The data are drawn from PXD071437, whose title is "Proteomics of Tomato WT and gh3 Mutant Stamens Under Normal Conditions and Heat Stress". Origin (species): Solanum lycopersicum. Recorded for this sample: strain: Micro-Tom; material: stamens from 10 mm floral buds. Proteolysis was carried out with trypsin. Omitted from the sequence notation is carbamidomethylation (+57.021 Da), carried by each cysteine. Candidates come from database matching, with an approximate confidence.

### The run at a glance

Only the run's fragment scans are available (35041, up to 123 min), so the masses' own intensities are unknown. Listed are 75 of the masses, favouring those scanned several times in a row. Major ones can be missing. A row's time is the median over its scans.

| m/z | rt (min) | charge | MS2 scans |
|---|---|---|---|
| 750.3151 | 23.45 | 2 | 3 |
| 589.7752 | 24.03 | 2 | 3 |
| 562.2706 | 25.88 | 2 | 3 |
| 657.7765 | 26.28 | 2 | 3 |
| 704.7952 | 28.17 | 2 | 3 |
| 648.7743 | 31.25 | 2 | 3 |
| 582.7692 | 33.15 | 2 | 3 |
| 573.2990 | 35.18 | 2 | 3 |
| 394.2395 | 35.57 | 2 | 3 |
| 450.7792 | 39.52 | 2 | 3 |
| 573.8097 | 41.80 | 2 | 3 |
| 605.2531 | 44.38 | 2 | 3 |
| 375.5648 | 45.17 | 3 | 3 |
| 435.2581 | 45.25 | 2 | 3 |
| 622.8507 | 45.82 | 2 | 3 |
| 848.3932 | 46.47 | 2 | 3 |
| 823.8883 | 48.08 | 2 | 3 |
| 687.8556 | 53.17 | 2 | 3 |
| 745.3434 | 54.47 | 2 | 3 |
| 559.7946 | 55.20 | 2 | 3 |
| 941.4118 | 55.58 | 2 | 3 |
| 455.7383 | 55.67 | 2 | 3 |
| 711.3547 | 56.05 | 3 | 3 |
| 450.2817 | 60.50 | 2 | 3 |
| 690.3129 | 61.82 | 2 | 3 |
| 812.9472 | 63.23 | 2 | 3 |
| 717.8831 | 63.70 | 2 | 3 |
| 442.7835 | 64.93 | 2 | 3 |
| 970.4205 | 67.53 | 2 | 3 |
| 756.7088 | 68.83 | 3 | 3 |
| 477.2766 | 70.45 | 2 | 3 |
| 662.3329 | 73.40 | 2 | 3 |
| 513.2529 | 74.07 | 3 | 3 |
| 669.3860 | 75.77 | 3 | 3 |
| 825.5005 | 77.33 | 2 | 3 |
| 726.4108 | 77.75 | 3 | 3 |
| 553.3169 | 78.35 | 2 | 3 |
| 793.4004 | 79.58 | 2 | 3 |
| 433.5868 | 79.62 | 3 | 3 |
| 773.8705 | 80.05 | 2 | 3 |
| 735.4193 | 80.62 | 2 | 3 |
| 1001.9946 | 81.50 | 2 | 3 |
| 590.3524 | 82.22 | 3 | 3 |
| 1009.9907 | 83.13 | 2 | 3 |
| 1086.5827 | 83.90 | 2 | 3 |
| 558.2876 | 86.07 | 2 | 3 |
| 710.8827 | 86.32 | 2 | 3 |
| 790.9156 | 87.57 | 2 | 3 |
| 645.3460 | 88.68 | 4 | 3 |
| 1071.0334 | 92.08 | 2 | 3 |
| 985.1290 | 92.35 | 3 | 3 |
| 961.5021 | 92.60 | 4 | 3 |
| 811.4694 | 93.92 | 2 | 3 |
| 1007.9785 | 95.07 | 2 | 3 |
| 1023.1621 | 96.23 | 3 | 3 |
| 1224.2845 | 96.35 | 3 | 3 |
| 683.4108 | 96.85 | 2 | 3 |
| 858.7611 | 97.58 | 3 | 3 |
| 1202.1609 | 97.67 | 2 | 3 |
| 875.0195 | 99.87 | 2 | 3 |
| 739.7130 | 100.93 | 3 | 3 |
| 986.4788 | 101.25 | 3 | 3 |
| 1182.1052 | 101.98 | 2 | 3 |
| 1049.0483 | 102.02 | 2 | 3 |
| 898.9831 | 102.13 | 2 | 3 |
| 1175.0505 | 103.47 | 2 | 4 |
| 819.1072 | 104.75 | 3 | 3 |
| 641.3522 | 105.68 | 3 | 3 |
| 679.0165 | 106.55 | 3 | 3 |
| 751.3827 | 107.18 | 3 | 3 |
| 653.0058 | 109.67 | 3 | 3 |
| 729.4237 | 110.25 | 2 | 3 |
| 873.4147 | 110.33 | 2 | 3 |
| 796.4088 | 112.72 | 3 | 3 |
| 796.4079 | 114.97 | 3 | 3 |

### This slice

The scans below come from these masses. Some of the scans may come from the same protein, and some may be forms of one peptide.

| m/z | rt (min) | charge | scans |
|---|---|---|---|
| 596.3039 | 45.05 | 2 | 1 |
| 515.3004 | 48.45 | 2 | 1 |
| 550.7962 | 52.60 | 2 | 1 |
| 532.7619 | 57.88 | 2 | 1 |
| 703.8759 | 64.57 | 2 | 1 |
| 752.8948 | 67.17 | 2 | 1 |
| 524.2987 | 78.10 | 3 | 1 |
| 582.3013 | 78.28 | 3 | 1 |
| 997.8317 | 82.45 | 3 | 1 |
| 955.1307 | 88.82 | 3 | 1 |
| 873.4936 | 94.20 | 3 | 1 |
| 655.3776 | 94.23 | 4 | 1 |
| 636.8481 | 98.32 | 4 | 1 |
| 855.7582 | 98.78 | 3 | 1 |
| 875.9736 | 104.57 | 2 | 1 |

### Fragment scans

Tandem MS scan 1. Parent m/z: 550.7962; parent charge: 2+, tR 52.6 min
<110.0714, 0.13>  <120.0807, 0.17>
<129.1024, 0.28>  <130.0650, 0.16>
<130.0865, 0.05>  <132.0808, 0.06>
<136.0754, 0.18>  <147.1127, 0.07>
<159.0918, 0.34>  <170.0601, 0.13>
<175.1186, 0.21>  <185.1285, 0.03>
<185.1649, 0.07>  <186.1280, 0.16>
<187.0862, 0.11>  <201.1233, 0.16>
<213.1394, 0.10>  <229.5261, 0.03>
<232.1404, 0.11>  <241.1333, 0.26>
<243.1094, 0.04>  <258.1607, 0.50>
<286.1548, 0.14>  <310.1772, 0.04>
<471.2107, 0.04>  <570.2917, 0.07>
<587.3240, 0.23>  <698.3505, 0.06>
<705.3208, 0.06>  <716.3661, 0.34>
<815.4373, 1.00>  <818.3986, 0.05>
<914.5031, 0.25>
Peptide: WVVENQIGR 99%
From: Adenylyl cyclase-associated protein (LOC101267359, A0A3Q7IGH0)
Marked peaks: 175.1186 (y1); 232.1404 (y2); 587.3240 (y5); 716.3661 (y6); 815.4373 (y7); 914.5031 (y8); 286.1548 (b2); 698.3505 (y6-18); 258.1607 (a2); 243.1094 (int NQ); 159.0918 (Imm-W)

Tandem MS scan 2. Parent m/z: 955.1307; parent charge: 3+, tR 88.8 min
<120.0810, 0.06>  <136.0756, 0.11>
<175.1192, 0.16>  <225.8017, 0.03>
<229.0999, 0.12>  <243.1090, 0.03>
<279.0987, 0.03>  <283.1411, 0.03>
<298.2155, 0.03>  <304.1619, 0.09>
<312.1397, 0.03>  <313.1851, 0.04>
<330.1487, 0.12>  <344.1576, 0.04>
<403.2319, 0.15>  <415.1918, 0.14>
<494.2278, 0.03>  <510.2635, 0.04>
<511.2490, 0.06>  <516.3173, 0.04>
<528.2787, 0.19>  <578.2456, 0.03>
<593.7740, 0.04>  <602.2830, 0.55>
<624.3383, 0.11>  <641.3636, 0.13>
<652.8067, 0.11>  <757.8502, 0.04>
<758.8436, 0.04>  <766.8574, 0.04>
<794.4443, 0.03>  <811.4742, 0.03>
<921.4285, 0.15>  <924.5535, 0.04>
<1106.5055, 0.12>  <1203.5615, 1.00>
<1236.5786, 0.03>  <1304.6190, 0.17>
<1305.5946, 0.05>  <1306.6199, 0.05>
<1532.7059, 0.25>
Peptide: TNQALIIGIYDEPMTPGQCNMIVER 99%
From: Profilin-2 (Q93YG7)
Marked peaks: 175.1192 (y1); 304.1619 (y2); 403.2319 (y3); 516.3173 (y4); 921.4285 (y7); 1106.5055 (y9); 1203.5615 (y10); 602.2830 (y10^2+); 1304.6190 (y11); 652.8067 (y11^2+); 1532.7059 (y13); 766.8574 (y13^2+); 344.1576 (b3); 415.1918 (b4); 528.2787 (b5); 641.3636 (b6); 811.4742 (b8); 924.5535 (b9); 593.7740 (y10-17^2+); 757.8502 (y13-18^2+); 510.2635 (b5-18); 511.2490 (b5-17); 624.3383 (b6-17); 794.4443 (b8-17); 229.0999 (int PM); 243.1090 (int NQ); 279.0987 (int YD); 283.1411 (int PGQ); 298.2155 (int ALI); 312.1397 (int PMT-18); 313.1851 (int QAL); 330.1487 (int PMT); 136.0756 (Imm-Y)

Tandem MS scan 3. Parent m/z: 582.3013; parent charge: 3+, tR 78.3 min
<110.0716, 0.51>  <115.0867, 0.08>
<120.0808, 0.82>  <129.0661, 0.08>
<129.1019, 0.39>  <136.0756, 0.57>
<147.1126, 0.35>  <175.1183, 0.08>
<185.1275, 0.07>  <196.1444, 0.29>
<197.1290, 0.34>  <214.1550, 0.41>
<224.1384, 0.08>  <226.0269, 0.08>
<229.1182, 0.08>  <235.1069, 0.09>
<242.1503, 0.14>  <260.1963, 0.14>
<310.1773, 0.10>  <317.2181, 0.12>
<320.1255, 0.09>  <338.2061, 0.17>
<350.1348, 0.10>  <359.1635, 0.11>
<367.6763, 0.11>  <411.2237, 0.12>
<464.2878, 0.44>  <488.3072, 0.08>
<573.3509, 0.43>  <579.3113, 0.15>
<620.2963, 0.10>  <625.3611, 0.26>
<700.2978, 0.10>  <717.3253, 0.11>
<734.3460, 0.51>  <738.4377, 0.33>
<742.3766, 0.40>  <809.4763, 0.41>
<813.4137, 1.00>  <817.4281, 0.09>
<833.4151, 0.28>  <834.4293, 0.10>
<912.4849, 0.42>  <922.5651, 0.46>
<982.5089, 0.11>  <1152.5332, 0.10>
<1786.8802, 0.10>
Peptide: NKETFNVVAYDFGIK 99%
From: carbamoyl-phosphate synthase (glutamine-hydrolyzing) (A0A3Q7FR13)
Marked peaks: 147.1126 (y1); 260.1963 (y2); 317.2181 (y3); 464.2878 (y4); 579.3113 (y5); 742.3766 (y6); 813.4137 (y7); 912.4849 (y8); 734.3460 (b6); 367.6763 (b6^2+); 833.4151 (b7); 129.1019 (y1-18); 717.3253 (b6-17); 359.1635 (b6-17^2+); 235.1069 (int AY); 320.1255 (int DFG); 350.1348 (int AYD); 120.0808 (Imm-F); 136.0756 (Imm-Y)

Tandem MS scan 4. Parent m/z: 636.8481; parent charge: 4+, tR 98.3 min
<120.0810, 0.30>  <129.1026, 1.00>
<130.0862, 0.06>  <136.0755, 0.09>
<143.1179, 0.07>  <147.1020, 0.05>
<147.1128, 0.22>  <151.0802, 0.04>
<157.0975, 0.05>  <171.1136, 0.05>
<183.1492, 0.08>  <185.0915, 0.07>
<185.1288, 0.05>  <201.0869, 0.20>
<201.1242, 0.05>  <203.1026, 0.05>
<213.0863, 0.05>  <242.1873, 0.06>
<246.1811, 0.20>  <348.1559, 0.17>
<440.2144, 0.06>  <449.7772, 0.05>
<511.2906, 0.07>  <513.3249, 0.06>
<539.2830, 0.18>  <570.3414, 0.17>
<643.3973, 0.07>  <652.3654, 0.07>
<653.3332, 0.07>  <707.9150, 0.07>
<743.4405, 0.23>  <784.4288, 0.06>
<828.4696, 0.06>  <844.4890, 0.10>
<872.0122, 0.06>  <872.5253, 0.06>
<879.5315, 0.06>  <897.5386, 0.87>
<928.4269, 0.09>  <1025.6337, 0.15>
Peptide: ETQKPSMSGLAEFLKPLNDVIVK 90%
From: Adenylyl cyclase-associated protein (LOC101267359, A0A3Q7IGH0)
Marked peaks: 147.1128 (y1); 246.1811 (y2); 897.5386 (y8); 1025.6337 (y9); 513.3249 (y9^2+); 643.3973 (y11^2+); 707.9150 (y12^2+); 743.4405 (y13^2+); 872.0122 (y16^2+); 129.1026 (y1-18); 130.0862 (y1-17); 879.5315 (y8-18); 213.0863 (b2-18); 928.4269 (b9-18); 203.1026 (a2); 143.1179 (int GL-28); 157.0975 (int PS-28); 171.1136 (int GL); 185.0915 (int PS); 185.1288 (int LA); 201.0869 (int AE); 242.1873 (int LK); 348.1559 (int AEF); 440.2144 (int PLND); 539.2830 (int PLNDV); 652.3654 (int PLNDVI); 120.0810 (Imm-F)

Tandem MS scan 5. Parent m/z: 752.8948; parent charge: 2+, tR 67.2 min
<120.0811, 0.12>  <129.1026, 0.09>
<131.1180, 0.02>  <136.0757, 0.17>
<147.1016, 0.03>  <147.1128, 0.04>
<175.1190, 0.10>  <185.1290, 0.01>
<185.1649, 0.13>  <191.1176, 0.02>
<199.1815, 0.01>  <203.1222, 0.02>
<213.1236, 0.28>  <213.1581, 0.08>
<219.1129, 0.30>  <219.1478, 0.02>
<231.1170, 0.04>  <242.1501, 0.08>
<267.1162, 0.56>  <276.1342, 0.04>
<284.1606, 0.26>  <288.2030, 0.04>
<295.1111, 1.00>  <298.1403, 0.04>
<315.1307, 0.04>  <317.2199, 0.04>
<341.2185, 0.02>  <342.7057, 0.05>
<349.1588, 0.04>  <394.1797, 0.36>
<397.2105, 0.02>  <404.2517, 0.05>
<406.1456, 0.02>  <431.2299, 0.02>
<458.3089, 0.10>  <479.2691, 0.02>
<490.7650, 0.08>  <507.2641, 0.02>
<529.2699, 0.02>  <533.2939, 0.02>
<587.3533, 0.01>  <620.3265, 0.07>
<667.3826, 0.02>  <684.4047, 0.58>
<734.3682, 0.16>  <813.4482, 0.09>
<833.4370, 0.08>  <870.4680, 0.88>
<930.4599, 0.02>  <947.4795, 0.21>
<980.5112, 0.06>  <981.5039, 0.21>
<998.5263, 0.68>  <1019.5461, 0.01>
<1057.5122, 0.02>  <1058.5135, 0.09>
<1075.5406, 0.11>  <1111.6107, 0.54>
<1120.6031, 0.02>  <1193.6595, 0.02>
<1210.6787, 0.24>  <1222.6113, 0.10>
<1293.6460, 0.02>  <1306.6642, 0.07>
Peptide: YMVIQGEPEAVIR 99%
From: Profilin-2 (Q93YG7)
Marked peaks: 175.1190 (y1); 288.2030 (y2); 458.3089 (y4); 587.3533 (y5); 684.4047 (y6); 342.7057 (y6^2+); 813.4482 (y7); 870.4680 (y8); 998.5263 (y9); 1111.6107 (y10); 1210.6787 (y11); 295.1111 (b2); 394.1797 (b3); 507.2641 (b4); 667.3826 (y6-17); 980.5112 (y9-18); 981.5039 (y9-17); 490.7650 (y9-18^2+); 1193.6595 (y11-17); 267.1162 (a2); 479.2691 (a4); 185.1649 (int VI-28); 203.1222 (int MV-28); 213.1581 (int VI); 231.1170 (int MV); 242.1501 (int IQ); 298.1403 (int PEA); 315.1307 (int QGE); 341.2185 (int VIQ); 397.2105 (int PEAV); 136.0757 (Imm-Y)

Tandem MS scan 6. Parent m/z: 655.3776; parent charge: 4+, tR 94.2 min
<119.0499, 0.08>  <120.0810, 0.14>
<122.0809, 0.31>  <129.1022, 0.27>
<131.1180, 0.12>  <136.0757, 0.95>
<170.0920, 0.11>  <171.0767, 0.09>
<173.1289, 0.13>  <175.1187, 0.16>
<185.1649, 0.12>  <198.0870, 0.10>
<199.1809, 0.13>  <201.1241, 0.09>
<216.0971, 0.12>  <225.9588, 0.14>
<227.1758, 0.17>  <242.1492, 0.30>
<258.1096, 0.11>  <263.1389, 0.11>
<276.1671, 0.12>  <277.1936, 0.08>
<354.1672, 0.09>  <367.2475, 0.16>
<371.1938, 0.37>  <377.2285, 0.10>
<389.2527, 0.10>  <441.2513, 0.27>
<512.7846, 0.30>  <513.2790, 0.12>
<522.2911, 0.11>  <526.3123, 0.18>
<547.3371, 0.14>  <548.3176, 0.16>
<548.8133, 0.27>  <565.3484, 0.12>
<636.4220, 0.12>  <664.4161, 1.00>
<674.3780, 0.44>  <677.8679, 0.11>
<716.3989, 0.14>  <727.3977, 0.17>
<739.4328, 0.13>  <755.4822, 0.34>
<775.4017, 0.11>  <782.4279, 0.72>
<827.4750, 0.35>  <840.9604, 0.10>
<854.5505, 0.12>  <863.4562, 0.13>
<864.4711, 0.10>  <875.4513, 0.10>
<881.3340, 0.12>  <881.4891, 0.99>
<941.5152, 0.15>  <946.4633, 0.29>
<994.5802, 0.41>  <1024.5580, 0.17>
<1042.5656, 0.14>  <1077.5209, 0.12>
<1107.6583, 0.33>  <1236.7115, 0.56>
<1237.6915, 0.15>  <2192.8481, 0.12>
Peptide: RPIPTVYNTVLQELIVQQHLTR 99%
From: Protein THYLAKOID FORMATION1, chloroplastic (A0A3Q7I9J3)
Marked peaks: 175.1187 (y1); 276.1671 (y2); 389.2527 (y3); 526.3123 (y4); 782.4279 (y6); 881.4891 (y7); 441.2513 (y7^2+); 994.5802 (y8); 1107.6583 (y9); 1236.7115 (y10); 739.4328 (y12^2+); 367.2475 (b3); 565.3484 (b5); 664.4161 (b6); 827.4750 (b7); 941.5152 (b8); 1042.5656 (b9); 864.4711 (y7-17); 674.3780 (y11-17^2+); 547.3371 (b5-18); 548.3176 (b5-17); 1024.5580 (b9-18); 512.7846 (b9-18^2+); 513.2790 (b9-17^2+); 1237.6915 (b11-17); 636.4220 (a6); 173.1289 (int TV-28); 198.0870 (int NT-18); 199.1809 (int LI-28); 201.1241 (int TV); 216.0971 (int NT); 227.1758 (int LI); 242.1492 (int LQ); 258.1096 (int QE); 263.1389 (int VY); 371.1938 (int LQE); 136.0757 (Imm-Y)

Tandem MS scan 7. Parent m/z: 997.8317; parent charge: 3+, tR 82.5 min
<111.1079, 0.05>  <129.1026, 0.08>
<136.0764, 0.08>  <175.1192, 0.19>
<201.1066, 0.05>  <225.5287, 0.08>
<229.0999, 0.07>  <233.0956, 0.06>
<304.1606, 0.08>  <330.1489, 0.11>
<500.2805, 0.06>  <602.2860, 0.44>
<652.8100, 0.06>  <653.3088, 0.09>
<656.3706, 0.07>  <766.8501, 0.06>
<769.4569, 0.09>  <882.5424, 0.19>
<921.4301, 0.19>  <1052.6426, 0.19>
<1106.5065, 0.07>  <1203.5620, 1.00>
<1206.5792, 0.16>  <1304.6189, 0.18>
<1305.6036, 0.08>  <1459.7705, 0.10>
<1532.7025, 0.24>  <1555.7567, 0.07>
Relative to scan 2, this peptide measures about 128.10 Da heavier. Recurring here: scan 2's y7, y9, y10, y10^2+, y11, y11^2+, y13 and y13^2+. Moved by the same mass: that scan's b5 to 656.3706 (b6 here), b6 to 769.4569 (b7 here), b9 to 1052.6426 (b10 here).
Peptide: KTNQALIIGIYDEPMTPGQCNMIVER 90%
From: Profilin-2 (Q93YG7)
Marked peaks: 175.1192 (y1); 304.1606 (y2); 921.4301 (y7); 1106.5065 (y9); 1203.5620 (y10); 602.2860 (y10^2+); 1304.6189 (y11); 652.8100 (y11^2+); 1532.7025 (y13); 766.8501 (y13^2+); 656.3706 (b6); 769.4569 (b7); 882.5424 (b8); 1052.6426 (b10); 1459.7705 (b13); 201.1066 (int PM-28); 229.0999 (int PM); 233.0956 (int MT); 330.1489 (int PMT); 136.0764 (Imm-Y)

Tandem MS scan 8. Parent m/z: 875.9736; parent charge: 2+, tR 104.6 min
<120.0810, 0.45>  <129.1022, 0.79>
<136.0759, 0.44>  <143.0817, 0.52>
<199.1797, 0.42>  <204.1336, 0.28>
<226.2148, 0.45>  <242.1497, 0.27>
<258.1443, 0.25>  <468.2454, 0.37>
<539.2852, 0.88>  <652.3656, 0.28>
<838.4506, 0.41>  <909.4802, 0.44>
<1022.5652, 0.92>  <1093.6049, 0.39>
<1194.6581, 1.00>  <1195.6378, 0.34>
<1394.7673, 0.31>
Peptide: AAVDSLTALAWIAYTGK 99%
From: Adenylyl cyclase-associated protein (LOC101267359, A0A3Q7IGH0)
Marked peaks: 204.1336 (y2); 468.2454 (y4); 539.2852 (y5); 652.3656 (y6); 838.4506 (y7); 909.4802 (y8); 1022.5652 (y9); 1093.6049 (y10); 1194.6581 (y11); 1394.7673 (y13); 143.0817 (b2); 242.1497 (b3); 129.1022 (y1-18); 136.0759 (Imm-Y)

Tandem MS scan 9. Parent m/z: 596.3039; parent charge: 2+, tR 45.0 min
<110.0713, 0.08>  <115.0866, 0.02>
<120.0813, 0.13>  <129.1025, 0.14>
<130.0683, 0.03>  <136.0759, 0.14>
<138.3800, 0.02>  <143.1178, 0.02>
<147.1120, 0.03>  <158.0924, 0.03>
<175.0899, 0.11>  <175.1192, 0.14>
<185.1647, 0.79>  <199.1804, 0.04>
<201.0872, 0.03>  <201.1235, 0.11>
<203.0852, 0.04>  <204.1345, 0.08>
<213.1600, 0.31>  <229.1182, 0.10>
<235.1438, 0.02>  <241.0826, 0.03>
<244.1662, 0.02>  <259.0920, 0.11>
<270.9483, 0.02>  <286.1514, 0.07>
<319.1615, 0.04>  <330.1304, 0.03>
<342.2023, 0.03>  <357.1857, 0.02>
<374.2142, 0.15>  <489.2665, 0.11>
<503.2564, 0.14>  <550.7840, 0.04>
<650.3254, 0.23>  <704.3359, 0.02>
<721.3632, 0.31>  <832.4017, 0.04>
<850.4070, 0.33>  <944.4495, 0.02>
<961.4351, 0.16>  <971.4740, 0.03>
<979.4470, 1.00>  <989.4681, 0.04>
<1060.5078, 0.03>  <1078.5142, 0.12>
Peptide: IVEEAFEAQR 99%
From: Adenylyl cyclase-associated protein (LOC101267359, A0A3Q7IGH0)
Marked peaks: 175.1192 (y1); 374.2142 (y3); 503.2564 (y4); 650.3254 (y5); 721.3632 (y6); 850.4070 (y7); 979.4470 (y8); 1078.5142 (y9); 213.1600 (b2); 342.2023 (b3); 158.0924 (y1-17); 286.1514 (y2-17); 357.1857 (y3-17); 704.3359 (y6-17); 832.4017 (y7-18); 961.4351 (y8-18); 1060.5078 (y9-18); 185.1647 (a2); 201.0872 (int EA); 201.1235 (int VE-28); 229.1182 (int VE); 241.0826 (int EE-18); 259.0920 (int EE); 330.1304 (int EEA); 120.0813 (Imm-F)

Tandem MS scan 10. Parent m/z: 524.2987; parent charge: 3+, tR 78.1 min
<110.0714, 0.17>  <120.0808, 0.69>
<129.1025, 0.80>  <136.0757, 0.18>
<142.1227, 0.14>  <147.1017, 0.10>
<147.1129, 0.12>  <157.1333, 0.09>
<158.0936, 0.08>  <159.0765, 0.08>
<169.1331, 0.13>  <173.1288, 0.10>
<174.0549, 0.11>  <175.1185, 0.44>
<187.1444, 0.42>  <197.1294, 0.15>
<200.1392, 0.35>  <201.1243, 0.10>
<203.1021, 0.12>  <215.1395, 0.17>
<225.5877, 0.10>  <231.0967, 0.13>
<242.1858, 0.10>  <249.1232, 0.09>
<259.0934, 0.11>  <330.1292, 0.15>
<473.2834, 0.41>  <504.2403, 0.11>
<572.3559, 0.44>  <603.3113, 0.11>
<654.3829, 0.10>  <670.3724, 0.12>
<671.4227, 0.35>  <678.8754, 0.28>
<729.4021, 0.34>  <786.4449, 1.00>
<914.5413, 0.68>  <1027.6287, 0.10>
Peptide: LTEEALKDVVNAIR 99%
From: Clp R domain-containing protein (LOC101248395, A0A3Q7GP79)
Marked peaks: 175.1185 (y1); 473.2834 (y4); 572.3559 (y5); 671.4227 (y6); 786.4449 (y7); 914.5413 (y8); 1027.6287 (y9); 678.8754 (y12^2+); 729.4021 (y13^2+); 215.1395 (b2); 158.0936 (y1-17); 654.3829 (y6-17); 670.3724 (y12-17^2+); 197.1294 (b2-18); 187.1444 (a2); 203.1021 (int TE-28); 231.0967 (int TE); 242.1858 (int LK); 259.0934 (int EE); 330.1292 (int EEA)

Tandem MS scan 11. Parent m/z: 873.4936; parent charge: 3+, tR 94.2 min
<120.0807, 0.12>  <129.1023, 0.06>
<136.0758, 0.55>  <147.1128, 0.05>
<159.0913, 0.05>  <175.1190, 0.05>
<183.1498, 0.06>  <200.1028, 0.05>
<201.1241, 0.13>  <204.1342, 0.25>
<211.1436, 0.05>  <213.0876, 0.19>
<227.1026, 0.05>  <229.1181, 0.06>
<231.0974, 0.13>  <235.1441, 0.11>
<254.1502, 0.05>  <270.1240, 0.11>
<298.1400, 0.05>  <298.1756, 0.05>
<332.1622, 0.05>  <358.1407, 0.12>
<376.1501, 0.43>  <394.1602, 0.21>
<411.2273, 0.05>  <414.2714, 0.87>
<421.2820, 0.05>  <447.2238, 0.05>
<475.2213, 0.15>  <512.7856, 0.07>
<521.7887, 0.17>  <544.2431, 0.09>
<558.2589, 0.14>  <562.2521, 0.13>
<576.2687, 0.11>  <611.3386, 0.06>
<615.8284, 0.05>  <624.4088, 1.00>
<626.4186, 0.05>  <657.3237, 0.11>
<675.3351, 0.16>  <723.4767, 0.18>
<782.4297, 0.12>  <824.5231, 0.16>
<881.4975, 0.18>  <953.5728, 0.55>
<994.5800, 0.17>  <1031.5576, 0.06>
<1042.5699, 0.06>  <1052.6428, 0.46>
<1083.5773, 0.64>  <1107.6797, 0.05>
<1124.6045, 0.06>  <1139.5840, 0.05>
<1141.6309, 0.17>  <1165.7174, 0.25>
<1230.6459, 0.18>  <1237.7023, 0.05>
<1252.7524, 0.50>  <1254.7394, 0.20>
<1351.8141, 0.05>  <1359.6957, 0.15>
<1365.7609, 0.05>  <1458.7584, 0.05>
The same neutral mass as scan 6, in a different charge state and at about the same time. The peaks in common include scan 6's b9, y1, y6, y7 and y8.
Peptide: RPIPTVYNTVLQELIVQQHLTR 90%
From: Protein THYLAKOID FORMATION1, chloroplastic (A0A3Q7I9J3)
Marked peaks: 175.1190 (y1); 782.4297 (y6); 881.4975 (y7); 994.5800 (y8); 1042.5699 (b9); 521.7887 (b9^2+); 1141.6309 (b10); 512.7856 (b9-18^2+); 1124.6045 (b10-17); 1237.7023 (b11-17); 1365.7609 (b12-17); 136.0758 (Imm-Y)
Probable co-eluting peptide: ETYVSLVETVPLPIGK [z=2] - 147.1128 (y1); 204.1342 (y2); 231.0974 (b2); 394.1602 (b3); 414.2714 (y4); 624.4088 (y6); 723.4767 (y7); 824.5231 (y8); 953.5728 (y9); 1052.6428 (y10); 1165.7174 (y11); 1252.7524 (y12); 1351.8141 (y13)

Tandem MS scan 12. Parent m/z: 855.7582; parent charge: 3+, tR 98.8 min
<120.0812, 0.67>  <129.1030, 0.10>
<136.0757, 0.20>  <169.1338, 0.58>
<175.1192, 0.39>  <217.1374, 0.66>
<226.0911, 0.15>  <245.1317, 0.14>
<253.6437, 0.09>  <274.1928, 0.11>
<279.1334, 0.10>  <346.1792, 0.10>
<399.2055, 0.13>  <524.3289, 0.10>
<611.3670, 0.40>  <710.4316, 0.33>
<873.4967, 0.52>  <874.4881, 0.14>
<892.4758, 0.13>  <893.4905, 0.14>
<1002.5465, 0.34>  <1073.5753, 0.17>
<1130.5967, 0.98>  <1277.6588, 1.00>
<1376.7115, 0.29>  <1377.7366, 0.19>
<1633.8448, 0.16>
Peptide: LMTAAQNAMEQVFGAEYVSLHVR 99%
From: N-acetyltransferase domain-containing protein (LOC101259670, A0A3Q7EJS5)
Marked peaks: 175.1192 (y1); 274.1928 (y2); 524.3289 (y4); 611.3670 (y5); 710.4316 (y6); 873.4967 (y7); 1002.5465 (y8); 1073.5753 (y9); 1130.5967 (y10); 1277.6588 (y11); 1376.7115 (y12); 1633.8448 (y14); 245.1317 (b2); 346.1792 (b3); 399.2055 (b4-18); 217.1374 (a2); 120.0812 (Imm-F); 136.0757 (Imm-Y)

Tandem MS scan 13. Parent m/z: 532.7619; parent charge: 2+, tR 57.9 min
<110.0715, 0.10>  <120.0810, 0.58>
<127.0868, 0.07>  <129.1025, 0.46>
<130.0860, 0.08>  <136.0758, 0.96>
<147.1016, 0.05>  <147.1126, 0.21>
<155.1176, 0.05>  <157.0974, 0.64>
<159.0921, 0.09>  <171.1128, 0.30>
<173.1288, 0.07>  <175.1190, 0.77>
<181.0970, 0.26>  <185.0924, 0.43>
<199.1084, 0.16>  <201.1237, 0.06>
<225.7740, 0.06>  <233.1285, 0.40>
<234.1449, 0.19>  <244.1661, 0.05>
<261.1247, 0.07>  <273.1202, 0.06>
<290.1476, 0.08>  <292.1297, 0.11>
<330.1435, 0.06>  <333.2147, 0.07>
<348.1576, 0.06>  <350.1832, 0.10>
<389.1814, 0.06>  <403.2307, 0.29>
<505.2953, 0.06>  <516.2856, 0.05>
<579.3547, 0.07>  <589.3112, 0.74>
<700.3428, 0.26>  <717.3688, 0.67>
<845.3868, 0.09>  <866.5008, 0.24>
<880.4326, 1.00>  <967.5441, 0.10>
Peptide: SPYQWIDR 99%
From: carbamoyl-phosphate synthase (glutamine-hydrolyzing) (A0A3Q7FR13)
Marked peaks: 175.1190 (y1); 290.1476 (y2); 403.2307 (y3); 589.3112 (y4); 717.3688 (y5); 880.4326 (y6); 185.0924 (b2); 348.1576 (b3); 273.1202 (y2-17); 700.3428 (y5-17); 350.1832 (y5-18^2+); 330.1435 (b3-18); 157.0974 (a2); 233.1285 (int PY-28); 261.1247 (int PY); 292.1297 (int YQ); 389.1814 (int PYQ); 136.0758 (Imm-Y); 159.0921 (Imm-W)

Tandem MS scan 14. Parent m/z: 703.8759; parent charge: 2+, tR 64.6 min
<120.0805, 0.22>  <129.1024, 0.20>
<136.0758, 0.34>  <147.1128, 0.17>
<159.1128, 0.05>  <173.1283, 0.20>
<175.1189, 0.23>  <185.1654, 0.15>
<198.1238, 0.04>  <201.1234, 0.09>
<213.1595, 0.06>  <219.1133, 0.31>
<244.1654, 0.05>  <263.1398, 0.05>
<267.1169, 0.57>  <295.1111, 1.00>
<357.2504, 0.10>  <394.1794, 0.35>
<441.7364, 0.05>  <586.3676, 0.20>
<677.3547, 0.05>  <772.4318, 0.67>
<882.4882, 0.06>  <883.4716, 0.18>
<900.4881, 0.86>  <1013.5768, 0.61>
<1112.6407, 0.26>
Peptide: YMVIQGEAGAVIR 99%
From: a variant or close relative of Profilin-2 (Q93YG7)
Marked peaks: 175.1189 (y1); 586.3676 (y6); 772.4318 (y8); 900.4881 (y9); 1013.5768 (y10); 1112.6407 (y11); 295.1111 (b2); 394.1794 (b3); 883.4716 (y9-17); 267.1169 (a2); 185.1654 (int VI-28); 213.1595 (int VI); 136.0758 (Imm-Y)

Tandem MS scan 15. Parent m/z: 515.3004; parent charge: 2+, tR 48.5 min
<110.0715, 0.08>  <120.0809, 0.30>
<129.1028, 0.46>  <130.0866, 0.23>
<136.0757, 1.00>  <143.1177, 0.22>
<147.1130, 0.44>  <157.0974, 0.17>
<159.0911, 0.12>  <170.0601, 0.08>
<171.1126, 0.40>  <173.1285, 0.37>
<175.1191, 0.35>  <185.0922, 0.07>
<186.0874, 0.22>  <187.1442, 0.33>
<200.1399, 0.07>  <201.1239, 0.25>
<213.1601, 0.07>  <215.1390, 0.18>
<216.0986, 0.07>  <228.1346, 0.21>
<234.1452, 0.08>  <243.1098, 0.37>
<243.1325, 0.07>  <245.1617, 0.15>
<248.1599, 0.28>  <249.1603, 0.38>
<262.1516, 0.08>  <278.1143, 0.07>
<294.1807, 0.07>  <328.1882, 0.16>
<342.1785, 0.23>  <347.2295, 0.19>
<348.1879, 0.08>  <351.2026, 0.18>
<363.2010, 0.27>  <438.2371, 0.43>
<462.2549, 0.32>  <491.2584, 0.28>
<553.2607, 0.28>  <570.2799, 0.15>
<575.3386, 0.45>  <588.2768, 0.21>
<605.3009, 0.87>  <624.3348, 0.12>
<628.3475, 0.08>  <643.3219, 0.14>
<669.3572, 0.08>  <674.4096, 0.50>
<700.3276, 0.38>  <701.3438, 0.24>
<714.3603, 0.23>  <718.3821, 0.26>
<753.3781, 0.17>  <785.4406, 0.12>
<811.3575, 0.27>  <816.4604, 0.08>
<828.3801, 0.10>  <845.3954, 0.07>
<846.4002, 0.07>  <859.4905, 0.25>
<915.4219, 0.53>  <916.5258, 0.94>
Peptide: IGGQVLDVTK 99%
From: Adenylyl cyclase-associated protein (LOC101267359, A0A3Q7IGH0)
Marked peaks: 147.1130 (y1); 248.1599 (y2); 347.2295 (y3); 462.2549 (y4); 575.3386 (y5); 674.4096 (y6); 859.4905 (y8); 171.1126 (b2); 228.1346 (b3); 129.1028 (y1-18); 130.0866 (y1-17); 785.4406 (y7-17); 438.2371 (b5-17); 143.1177 (a2); 200.1399 (a3); 243.1098 (int GGQ); 328.1882 (int VLD); 342.1785 (int GGQV)

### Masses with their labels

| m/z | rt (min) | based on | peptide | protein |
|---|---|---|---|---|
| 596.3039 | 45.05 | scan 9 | IVEEAFEAQR | Adenylyl cyclase-associated protein (A0A3Q7IGH0) |
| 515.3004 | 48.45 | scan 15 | IGGQVLDVTK | Adenylyl cyclase-associated protein (A0A3Q7IGH0) |
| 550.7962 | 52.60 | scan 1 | WVVENQIGR | Adenylyl cyclase-associated protein (A0A3Q7IGH0) |
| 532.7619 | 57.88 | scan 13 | SPYQWIDR | carbamoyl-phosphate synthase (glutamine-hydrolyzing) (A0A3Q7FR13) |
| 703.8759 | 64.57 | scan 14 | YMVIQGEAGAVIR | a variant or close relative of Profilin-2 (Q93YG7) |
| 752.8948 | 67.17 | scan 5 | YMVIQGEPEAVIR | Profilin-2 (Q93YG7) |
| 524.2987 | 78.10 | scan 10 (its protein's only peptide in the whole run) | LTEEALKDVVNAIR | Clp R domain-containing protein (A0A3Q7GP79) (rests on one peptide) |
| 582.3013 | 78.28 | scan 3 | NKETFNVVAYDFGIK | carbamoyl-phosphate synthase (glutamine-hydrolyzing) (A0A3Q7FR13) |
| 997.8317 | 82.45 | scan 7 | KTNQALIIGIYDEPMTPGQCNMIVER | Profilin-2 (Q93YG7) |
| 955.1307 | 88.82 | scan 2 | TNQALIIGIYDEPMTPGQCNMIVER | Profilin-2 (Q93YG7) |
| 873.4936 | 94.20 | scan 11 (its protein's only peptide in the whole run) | RPIPTVYNTVLQELIVQQHLTR | Protein THYLAKOID FORMATION1, chloroplastic (A0A3Q7I9J3) (rests on one peptide) |
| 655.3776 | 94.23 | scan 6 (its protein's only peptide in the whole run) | RPIPTVYNTVLQELIVQQHLTR | Protein THYLAKOID FORMATION1, chloroplastic (A0A3Q7I9J3) (rests on one peptide) |
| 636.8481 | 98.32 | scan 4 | ETQKPSMSGLAEFLKPLNDVIVK | Adenylyl cyclase-associated protein (A0A3Q7IGH0) |
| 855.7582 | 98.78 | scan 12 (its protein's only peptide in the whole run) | LMTAAQNAMEQVFGAEYVSLHVR | N-acetyltransferase domain-containing protein (A0A3Q7EJS5) (rests on one peptide) |
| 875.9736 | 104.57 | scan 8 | AAVDSLTALAWIAYTGK | Adenylyl cyclase-associated protein (A0A3Q7IGH0) |

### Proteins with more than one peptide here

- Scans 1, 4, 8, 9 and 15: 5 peptides of Adenylyl cyclase-associated protein (LOC101267359, A0A3Q7IGH0). These scans cover residues 61-80, 88-110, 128-144 and 322-330 of its 471 residues.
- Scans 2, 5, 7 and 14: 4 peptides of Profilin-2 (Q93YG7) or of its close relatives.
- Scans 3 and 13: 2 peptides of carbamoyl-phosphate synthase (glutamine-hydrolyzing) (A0A3Q7FR13). These scans cover residues 249-256 and 269-283 of its 632 residues.